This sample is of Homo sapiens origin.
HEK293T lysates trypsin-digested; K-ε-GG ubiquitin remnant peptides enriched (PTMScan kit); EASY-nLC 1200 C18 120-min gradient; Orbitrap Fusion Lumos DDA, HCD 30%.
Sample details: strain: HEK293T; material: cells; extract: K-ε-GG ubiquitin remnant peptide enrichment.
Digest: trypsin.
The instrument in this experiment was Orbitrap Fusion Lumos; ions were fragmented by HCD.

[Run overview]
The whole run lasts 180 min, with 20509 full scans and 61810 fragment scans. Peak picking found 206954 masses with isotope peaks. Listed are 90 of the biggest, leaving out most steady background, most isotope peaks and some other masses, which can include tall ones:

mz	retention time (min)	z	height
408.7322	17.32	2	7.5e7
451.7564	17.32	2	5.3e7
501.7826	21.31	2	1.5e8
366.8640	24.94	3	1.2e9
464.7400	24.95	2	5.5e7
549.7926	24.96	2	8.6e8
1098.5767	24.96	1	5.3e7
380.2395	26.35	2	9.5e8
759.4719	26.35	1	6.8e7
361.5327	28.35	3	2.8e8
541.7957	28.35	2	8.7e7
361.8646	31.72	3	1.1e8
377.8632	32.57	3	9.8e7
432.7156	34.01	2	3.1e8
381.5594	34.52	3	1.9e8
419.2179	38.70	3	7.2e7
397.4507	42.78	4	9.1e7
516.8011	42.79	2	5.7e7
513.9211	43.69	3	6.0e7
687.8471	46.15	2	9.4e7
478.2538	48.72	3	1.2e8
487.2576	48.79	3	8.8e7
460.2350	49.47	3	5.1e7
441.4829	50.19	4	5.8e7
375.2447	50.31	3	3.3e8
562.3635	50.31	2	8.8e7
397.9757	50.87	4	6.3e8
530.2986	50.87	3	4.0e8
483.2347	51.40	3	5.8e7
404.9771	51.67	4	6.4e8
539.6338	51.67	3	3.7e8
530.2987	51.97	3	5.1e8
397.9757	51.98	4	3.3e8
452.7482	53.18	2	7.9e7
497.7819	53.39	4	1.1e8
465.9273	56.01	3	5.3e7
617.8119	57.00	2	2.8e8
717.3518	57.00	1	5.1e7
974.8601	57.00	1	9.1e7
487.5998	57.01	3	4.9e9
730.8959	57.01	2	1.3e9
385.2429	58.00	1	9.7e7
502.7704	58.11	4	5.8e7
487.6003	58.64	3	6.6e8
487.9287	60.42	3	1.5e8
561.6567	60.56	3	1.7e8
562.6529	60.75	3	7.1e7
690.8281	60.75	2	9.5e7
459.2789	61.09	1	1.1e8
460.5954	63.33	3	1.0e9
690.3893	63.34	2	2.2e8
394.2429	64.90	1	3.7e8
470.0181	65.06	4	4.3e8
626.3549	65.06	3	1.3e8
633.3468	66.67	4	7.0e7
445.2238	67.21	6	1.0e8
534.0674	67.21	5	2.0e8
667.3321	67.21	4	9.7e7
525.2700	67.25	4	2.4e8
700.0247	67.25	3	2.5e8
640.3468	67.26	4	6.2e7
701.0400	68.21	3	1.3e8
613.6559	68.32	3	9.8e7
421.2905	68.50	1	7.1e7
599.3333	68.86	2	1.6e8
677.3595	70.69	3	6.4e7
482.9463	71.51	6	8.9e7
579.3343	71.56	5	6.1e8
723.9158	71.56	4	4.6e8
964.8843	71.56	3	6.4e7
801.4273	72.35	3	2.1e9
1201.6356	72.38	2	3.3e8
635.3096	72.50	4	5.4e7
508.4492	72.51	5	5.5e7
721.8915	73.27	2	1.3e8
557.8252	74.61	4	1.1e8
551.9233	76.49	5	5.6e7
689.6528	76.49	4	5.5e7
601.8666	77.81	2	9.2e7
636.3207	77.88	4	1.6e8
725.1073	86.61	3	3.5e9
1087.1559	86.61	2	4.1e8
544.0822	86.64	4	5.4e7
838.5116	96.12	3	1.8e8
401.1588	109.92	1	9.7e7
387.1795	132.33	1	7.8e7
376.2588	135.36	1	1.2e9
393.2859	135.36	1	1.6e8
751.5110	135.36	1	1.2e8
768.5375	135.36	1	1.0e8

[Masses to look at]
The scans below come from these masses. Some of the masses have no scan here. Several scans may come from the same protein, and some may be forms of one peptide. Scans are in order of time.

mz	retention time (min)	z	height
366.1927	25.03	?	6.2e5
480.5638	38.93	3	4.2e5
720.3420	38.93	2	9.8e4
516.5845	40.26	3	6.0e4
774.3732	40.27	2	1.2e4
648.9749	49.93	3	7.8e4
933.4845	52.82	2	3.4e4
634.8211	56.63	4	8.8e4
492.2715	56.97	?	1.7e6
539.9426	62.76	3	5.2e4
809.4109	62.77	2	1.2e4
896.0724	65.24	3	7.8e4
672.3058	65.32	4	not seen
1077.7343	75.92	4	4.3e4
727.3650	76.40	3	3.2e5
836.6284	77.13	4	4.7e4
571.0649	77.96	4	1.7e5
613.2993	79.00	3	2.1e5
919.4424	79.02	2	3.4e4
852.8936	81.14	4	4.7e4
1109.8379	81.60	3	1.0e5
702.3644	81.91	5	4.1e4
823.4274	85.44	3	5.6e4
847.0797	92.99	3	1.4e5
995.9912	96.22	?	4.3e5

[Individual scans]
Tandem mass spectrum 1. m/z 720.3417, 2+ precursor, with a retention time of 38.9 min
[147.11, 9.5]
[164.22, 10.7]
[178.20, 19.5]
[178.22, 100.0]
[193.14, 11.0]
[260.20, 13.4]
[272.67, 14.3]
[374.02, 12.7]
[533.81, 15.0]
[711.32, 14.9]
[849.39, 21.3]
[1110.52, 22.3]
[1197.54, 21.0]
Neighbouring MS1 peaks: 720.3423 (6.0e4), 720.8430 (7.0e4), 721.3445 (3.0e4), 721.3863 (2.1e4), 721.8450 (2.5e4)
Leading candidate: K(+114.04)SNFSNSADDIK
Probability correct: 90%
Other candidates: n/a
Protein: Chromobox protein homolog 5 (CBX5, P45973)
What each peak is: {"y_1": 147.11, "y_2": 260.20, "y_8": 849.39, "y_11": 1197.54}

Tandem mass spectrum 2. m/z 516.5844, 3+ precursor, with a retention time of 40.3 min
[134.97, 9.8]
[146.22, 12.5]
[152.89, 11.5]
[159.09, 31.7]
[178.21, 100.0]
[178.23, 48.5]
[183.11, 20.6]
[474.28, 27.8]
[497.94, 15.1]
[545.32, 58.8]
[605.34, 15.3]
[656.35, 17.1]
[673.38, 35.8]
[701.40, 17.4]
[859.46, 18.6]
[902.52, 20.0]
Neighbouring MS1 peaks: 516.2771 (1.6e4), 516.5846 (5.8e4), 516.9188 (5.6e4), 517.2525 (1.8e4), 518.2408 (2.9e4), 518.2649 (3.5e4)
Leading candidate: QVADQM(+15.99)WQAGK(+114.04)R
Probability correct: 90%
Other candidates: n/a
Protein: Protein YIPF3 (YIPF3, Q9GZM5)
What each peak is: {"imm. W": 159.09, "y_3": 474.28, "y_4": 545.32, "y_5-17": 656.35, "y_5": 673.38, "y_6": 859.46}

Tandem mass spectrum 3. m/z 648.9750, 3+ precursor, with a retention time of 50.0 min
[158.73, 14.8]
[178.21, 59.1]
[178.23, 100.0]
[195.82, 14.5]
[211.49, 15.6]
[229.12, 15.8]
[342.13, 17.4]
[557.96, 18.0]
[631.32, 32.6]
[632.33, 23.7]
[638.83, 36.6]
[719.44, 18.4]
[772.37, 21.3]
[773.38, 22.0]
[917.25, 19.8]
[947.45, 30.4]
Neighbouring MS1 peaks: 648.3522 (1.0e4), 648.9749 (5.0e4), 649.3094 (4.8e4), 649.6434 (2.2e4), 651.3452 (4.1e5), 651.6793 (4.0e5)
Leading candidate: LTWHAYPEDAENK(+114.04)EK
Probability correct: 55%
Other candidates: something unlisted, 45%
Protein: Chromobox protein homolog 5 (CBX5, P45973), if the peptide is right
What each peak is: {"y_4": 632.33, "b_6": 772.37, "y_7": 947.45}

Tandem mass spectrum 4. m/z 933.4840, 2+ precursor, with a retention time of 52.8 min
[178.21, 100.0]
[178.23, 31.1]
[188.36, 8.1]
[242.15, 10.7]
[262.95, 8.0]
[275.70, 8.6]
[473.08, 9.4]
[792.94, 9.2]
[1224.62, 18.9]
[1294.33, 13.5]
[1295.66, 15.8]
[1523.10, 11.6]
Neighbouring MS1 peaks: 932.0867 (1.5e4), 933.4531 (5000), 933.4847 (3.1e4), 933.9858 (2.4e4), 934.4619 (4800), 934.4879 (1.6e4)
Leading candidate: LQESLATTETFK(+114.04)QQK
Probability correct: 55%
Other candidates: something unlisted, 45%
Protein: Long-chain fatty acid transport protein 3 (SLC27A3, Q5K4L6), if the peptide is right
What each peak is: {"b_2": 242.15, "y_9": 1224.62, "y_10": 1295.66}

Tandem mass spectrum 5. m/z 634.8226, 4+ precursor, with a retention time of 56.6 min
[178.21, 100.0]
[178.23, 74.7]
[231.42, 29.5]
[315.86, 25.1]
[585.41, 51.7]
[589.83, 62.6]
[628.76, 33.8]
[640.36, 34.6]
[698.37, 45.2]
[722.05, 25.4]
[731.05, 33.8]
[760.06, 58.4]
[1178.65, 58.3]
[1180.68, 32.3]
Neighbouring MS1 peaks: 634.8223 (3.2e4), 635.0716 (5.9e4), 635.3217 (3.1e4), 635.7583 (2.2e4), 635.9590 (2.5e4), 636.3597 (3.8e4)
Leading candidate: MQSPHAK(+114.04)ESFTPTEEHVLVVR
Probability correct: 60%
Other candidates: something unlisted, 40%
Protein: a variant or close relative of Sphingomyelin phosphodiesterase 4 (SMPD4, Q9NXE4), if the peptide is right
What each peak is: {"y_5": 585.41, "y_10^2": 589.83, "y_11^2": 640.36, "y_17^3": 698.37, "y_10": 1178.65}

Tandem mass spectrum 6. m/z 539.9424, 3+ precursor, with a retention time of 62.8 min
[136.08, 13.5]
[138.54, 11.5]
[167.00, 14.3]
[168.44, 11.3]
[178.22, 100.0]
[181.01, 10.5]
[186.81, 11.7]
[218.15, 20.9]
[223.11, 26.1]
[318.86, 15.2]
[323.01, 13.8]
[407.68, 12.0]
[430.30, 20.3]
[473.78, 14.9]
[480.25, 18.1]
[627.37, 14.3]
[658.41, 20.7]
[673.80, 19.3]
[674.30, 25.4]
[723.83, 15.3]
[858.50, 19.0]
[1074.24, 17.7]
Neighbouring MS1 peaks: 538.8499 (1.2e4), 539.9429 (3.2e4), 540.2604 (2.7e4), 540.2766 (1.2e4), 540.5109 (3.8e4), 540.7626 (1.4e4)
Leading candidate: WK(+114.04)DTDEADLVLAK
Probability correct: 90%
Other candidates: n/a
Protein: Chromobox protein homolog 5 (CBX5, P45973)
What each peak is: {"y_2": 218.15, "y_4": 430.30, "y_6": 658.41, "y_8": 858.50}

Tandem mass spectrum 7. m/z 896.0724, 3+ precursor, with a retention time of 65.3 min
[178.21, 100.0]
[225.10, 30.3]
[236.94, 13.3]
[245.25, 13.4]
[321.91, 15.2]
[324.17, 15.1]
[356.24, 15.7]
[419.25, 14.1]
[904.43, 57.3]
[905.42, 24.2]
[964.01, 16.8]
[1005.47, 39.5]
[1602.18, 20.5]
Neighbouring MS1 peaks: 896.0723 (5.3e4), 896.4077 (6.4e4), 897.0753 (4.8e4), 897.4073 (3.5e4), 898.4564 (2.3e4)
Leading candidate: SHVYSLEGQDC(+57.02)K(+114.04)YTPMFGPEAR
Probability correct: 60%
Other candidates: something unlisted, 40%
Protein: Sphingomyelin phosphodiesterase 4 (SMPD4, Q9NXE4), if the peptide is right
What each peak is: {"b_2": 225.10, "b_3": 324.17, "y_8": 904.43, "y_9": 1005.47}

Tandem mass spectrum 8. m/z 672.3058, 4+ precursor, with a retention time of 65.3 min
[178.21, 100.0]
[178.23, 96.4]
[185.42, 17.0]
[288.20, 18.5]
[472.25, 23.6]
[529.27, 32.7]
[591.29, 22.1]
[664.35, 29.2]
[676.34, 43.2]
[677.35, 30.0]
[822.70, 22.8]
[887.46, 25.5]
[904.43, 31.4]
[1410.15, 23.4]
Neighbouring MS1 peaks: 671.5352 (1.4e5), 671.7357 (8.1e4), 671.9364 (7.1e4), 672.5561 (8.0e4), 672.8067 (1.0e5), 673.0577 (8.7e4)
Leading candidate: SHVYSLEGQDC(+57.02)K(+114.04)YTPMFGPEAR
Probability correct: 60%
Other candidates: something unlisted, 40%
Protein: Sphingomyelin phosphodiesterase 4 (SMPD4, Q9NXE4), if the peptide is right
What each peak is: {"y_4": 472.25, "y_5": 529.27, "y_6": 676.34, "y_8": 904.43}

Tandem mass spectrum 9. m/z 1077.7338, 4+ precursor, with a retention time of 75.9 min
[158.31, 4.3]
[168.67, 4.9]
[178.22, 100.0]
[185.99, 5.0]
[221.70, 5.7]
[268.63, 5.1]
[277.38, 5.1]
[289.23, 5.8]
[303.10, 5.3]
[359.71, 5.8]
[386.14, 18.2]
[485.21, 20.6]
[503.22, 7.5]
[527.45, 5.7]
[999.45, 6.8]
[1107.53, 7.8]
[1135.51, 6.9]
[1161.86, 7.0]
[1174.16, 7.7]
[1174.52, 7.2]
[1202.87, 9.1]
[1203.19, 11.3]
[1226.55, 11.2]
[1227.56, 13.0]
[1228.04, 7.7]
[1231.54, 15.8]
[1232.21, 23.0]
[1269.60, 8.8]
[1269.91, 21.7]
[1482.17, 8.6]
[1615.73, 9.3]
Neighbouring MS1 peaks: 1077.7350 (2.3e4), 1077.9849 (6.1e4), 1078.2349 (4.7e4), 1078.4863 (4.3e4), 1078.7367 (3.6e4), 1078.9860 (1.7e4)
Leading candidate: (+42.01)-METVISSDSSPAVENEHPQETPESNNSVYTSFMK(+114.04)SHR
Probability correct: 60%
Other candidates: something unlisted, 40%
Protein: 5'-AMP-activated protein kinase subunit gamma-1 (PRKAG1, P54619), if the peptide is right
What each peak is: {"b_2": 303.10, "b_3-18": 386.14, "b_4-18": 485.21, "b_4": 503.22, "y_16^2": 999.45, "y_8": 1107.53, "y_32^3": 1231.54}

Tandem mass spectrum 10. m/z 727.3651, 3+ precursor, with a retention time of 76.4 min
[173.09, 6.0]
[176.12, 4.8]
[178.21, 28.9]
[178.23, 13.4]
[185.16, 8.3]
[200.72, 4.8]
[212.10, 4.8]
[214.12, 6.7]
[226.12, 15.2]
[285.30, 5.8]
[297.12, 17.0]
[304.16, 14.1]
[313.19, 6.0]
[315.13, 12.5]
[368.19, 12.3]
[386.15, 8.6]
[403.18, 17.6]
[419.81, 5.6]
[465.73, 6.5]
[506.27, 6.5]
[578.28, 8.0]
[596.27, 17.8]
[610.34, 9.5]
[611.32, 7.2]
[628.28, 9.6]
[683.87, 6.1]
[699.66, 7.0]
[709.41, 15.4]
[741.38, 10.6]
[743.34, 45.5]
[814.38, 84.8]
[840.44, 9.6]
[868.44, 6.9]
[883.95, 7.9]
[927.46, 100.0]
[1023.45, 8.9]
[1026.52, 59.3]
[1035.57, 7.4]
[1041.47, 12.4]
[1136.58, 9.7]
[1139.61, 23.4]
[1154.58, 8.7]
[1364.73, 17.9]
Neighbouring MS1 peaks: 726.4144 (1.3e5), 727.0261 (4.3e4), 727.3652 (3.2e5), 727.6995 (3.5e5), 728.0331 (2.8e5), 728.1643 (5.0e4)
Leading candidate: EANVK(+114.04)C(+57.02)PQIVIAFYEER
Probability correct: 99%
Other candidates: n/a
Protein: Chromobox protein homolog 5 (CBX5, P45973)
What each peak is: {"a_2": 173.09, "internal-NV": 214.12, "internal-PQ": 226.12, "b_3-18": 297.12, "y_2": 304.16, "b_3": 315.13, "internal-C(+57.02)PQ": 386.15, "internal-K(+114.04)C(+57.02)": 403.18, "y_4": 596.27, "b_11^2": 683.87, "y_5": 743.34, "y_6": 814.38, "y_13^2": 883.95, "y_7": 927.46, "y_8": 1026.52, "b_8": 1041.47, "y_9": 1139.61, "y_11": 1364.73}

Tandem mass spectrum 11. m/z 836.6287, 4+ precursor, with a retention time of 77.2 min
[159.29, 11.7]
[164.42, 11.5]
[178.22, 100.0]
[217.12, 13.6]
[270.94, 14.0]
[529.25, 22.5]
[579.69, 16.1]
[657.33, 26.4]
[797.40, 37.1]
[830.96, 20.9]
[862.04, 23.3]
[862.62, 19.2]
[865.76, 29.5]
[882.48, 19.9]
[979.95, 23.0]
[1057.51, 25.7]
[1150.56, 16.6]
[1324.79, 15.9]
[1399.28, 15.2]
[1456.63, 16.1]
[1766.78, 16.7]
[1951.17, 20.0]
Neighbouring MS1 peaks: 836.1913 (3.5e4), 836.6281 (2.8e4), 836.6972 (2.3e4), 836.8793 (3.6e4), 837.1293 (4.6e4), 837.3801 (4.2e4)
Leading candidate: LREEEVDADAADAAAAEEEDGEFLGM(+15.99)K(+114.04)GFK
Probability correct: 55%
Other candidates: LREEEVDADAADAAAAEEEDGEFLGM(+15.99)KGFK(+114.04), 5%; something unlisted, 40%
Too few site-determining ions to place the modification firmly.
Protein: Protein YIPF3 (YIPF3, Q9GZM5), if the peptide is right
What each peak is under the best match: {"b_9^2": 529.25, "b_5": 657.33, "y_6": 797.40, "y_17^2": 979.95}

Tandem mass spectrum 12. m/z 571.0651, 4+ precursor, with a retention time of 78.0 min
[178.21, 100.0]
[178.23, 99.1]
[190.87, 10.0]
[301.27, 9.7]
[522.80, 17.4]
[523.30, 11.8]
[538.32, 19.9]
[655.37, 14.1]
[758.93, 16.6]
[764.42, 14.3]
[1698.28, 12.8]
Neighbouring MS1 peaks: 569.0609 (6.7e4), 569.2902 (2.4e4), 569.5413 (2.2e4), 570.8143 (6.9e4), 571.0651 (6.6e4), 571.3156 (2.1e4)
Leading candidate: LPVIDPESGNTLYILTHK(+114.04)R selected as M+1
Probability correct: 60%
Other candidates: something unlisted, 40%
Protein: 5'-AMP-activated protein kinase subunit gamma-1 (PRKAG1, P54619), if the peptide is right
What each peak is: {"y_7^2": 522.80, "b_5": 538.32, "y_4": 655.37, "y_12^2": 758.93, "b_7": 764.42}

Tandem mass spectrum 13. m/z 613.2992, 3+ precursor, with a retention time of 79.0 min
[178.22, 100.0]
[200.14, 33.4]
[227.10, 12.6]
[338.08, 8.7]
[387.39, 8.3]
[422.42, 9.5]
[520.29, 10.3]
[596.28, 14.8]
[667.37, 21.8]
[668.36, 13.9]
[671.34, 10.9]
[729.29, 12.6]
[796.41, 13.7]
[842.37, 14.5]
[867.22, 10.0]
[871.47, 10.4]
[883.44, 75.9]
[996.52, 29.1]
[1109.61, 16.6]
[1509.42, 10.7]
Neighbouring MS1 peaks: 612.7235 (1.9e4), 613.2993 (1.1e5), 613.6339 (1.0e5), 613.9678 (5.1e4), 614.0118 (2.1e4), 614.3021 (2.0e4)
Leading candidate: NLDC(+57.02)PELISEFMK(+114.04)K
Probability correct: 95%
Other candidates: n/a
Protein: Chromobox protein homolog 5 (CBX5, P45973)
What each peak is: {"a_2": 200.14, "internal-PE": 227.10, "y_3": 520.29, "y_4": 667.37, "y_10^2": 668.36, "b_6": 729.29, "y_5": 796.41, "b_7": 842.37, "y_6": 883.44, "y_7": 996.52, "y_8": 1109.61}

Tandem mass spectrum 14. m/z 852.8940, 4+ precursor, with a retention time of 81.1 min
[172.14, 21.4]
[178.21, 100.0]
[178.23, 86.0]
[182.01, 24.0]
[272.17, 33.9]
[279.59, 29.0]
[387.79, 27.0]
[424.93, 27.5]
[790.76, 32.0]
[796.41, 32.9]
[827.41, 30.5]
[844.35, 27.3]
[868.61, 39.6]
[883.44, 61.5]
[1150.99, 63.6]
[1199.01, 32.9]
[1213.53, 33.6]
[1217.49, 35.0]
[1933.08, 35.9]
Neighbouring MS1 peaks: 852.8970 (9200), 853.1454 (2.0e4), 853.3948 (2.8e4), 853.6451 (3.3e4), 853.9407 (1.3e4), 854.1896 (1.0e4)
Leading candidate: GFSEEHNTWEPEKNLDC(+57.02)PELISEFMK(+114.04)K
Probability correct: 50%
Other candidates: GFSEEHNTWEPEKNLDC(+57.02)PELISEFMKK(+114.04), 10%; something unlisted, 40%
Too few site-determining ions to place the modification firmly.
Protein: Chromobox protein homolog 5 (CBX5, P45973), if the peptide is right
What each peak is under the best match: {"y_5": 796.41, "y_6": 883.44, "b_10": 1217.49}

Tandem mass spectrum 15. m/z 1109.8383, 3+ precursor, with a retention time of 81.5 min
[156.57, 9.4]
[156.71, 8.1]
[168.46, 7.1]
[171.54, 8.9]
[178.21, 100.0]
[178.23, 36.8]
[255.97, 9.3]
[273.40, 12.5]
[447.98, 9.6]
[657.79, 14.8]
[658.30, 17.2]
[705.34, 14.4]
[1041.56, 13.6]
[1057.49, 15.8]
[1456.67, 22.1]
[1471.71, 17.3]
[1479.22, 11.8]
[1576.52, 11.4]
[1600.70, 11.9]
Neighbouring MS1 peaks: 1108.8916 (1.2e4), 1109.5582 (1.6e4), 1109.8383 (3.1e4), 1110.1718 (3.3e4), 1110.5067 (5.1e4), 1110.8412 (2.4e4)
Leading candidate: LREEEVDADAADAAAAEEEDGEFLGMK(+114.04)GFK
Probability correct: 55%
Other candidates: something unlisted, 45%
Protein: Protein YIPF3 (YIPF3, Q9GZM5), if the peptide is right
What each peak is: {"b_12^2": 657.79, "b_12^2 iso1": 658.30, "y_8": 1041.56, "b_9": 1057.49, "b_14": 1456.67, "y_12": 1471.71, "y_13": 1600.70}

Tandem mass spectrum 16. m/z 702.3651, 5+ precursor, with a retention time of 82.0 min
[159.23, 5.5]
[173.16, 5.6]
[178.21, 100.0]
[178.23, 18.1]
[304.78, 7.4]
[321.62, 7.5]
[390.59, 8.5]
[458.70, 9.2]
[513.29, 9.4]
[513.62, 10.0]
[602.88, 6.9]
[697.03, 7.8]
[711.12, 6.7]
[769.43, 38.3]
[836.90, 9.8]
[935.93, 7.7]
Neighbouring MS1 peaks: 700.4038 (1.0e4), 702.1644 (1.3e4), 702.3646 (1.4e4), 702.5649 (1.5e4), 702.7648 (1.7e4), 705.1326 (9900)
Leading candidate: unknown

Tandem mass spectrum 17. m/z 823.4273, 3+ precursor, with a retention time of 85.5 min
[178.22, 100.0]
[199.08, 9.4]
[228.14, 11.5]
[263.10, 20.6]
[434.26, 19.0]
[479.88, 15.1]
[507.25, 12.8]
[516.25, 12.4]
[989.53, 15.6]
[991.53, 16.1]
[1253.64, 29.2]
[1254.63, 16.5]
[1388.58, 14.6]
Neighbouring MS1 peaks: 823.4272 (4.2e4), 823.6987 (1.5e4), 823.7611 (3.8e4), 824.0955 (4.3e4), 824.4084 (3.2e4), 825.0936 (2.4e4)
Leading candidate: FDVINLAAEK(+114.04)TYNNLDVSVTK
Probability correct: 60%
Other candidates: something unlisted, 40%
Protein: 5'-AMP-activated protein kinase subunit gamma-1 (PRKAG1, P54619), if the peptide is right
What each peak is: {"b_2": 263.10, "y_4": 434.26, "internal-K(+114.04)TY": 507.25, "y_9": 989.53, "y_11": 1253.64}

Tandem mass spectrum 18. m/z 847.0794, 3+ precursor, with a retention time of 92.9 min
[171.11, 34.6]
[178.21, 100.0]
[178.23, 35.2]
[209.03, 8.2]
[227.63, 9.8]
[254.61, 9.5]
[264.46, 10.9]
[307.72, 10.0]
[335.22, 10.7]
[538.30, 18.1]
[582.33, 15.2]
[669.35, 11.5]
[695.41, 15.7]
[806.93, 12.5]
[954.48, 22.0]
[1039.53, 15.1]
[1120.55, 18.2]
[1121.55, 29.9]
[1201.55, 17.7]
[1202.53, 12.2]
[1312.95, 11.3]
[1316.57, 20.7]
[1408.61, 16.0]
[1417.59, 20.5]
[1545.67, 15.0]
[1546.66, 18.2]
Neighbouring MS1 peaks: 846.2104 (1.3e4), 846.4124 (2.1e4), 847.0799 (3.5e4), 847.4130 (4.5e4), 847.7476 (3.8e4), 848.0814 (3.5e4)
Leading candidate: GLEPEK(+114.04)IIGATDSC(+57.02)GDLMFLMK
Probability correct: 90%
Other candidates: n/a
Protein: Chromobox protein homolog 5 (CBX5, P45973)
What each peak is: {"b_2": 171.11, "y_4": 538.30, "internal-PEK(+114.04)I": 582.33, "y_5": 669.35, "internal-PEK(+114.04)II": 695.41, "y_8": 954.48, "y_19^2": 1120.55, "y_10": 1201.55, "y_11": 1316.57, "y_12": 1417.59, "y_14": 1545.67, "y_14 iso1": 1546.66}

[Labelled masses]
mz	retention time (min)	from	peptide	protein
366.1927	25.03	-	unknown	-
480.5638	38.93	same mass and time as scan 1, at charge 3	K(+114.04)SNFSNSADDIK	CBX5
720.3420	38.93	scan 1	K(+114.04)SNFSNSADDIK	CBX5
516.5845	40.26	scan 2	QVADQM(+15.99)WQAGK(+114.04)R	YIPF3
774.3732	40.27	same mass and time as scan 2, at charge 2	QVADQM(+15.99)WQAGK(+114.04)R	YIPF3
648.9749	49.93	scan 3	LTWHAYPEDAENK(+114.04)EK (uncertain)	CBX5, if the peptide is right
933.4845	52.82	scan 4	LQESLATTETFK(+114.04)QQK (uncertain)	SLC27A3, if the peptide is right
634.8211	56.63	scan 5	MQSPHAK(+114.04)ESFTPTEEHVLVVR (uncertain)	a variant or close relative of SMPD4, if the peptide is right
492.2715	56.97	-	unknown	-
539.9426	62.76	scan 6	WK(+114.04)DTDEADLVLAK	CBX5
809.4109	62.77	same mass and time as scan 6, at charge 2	WK(+114.04)DTDEADLVLAK	CBX5
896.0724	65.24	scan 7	SHVYSLEGQDC(+57.02)K(+114.04)YTPMFGPEAR (uncertain)	SMPD4, if the peptide is right
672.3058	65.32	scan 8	SHVYSLEGQDC(+57.02)K(+114.04)YTPMFGPEAR (uncertain)	SMPD4, if the peptide is right
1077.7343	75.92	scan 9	(+42.01)-METVISSDSSPAVENEHPQETPESNNSVYTSFMK(+114.04)SHR (uncertain)	PRKAG1, if the peptide is right
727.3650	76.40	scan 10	EANVK(+114.04)C(+57.02)PQIVIAFYEER	CBX5
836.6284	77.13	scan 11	LREEEVDADAADAAAAEEEDGEFLGM(+15.99)K(+114.04)GFK (uncertain)	YIPF3, if the peptide is right
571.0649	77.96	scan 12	LPVIDPESGNTLYILTHK(+114.04)R selected as M+1 (uncertain)	PRKAG1, if the peptide is right
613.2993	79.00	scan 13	NLDC(+57.02)PELISEFMK(+114.04)K	CBX5
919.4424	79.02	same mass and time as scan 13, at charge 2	NLDC(+57.02)PELISEFMK(+114.04)K	CBX5
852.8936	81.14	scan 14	GFSEEHNTWEPEKNLDC(+57.02)PELISEFMK(+114.04)K (only a guess)	CBX5, if the peptide is right
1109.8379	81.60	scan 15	LREEEVDADAADAAAAEEEDGEFLGMK(+114.04)GFK (uncertain)	YIPF3, if the peptide is right
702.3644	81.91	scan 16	unknown	-
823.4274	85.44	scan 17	FDVINLAAEK(+114.04)TYNNLDVSVTK (uncertain)	PRKAG1, if the peptide is right
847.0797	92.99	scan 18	GLEPEK(+114.04)IIGATDSC(+57.02)GDLMFLMK	CBX5
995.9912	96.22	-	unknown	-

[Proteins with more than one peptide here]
- Scans 1, 6, 10, 13 and 18: 5 peptides of Chromobox protein homolog 5 (CBX5, P45973). These scans cover residues 56-69, 91-102 and 120-171 of its 191 residues. Scans 3 and 14 may belong here too.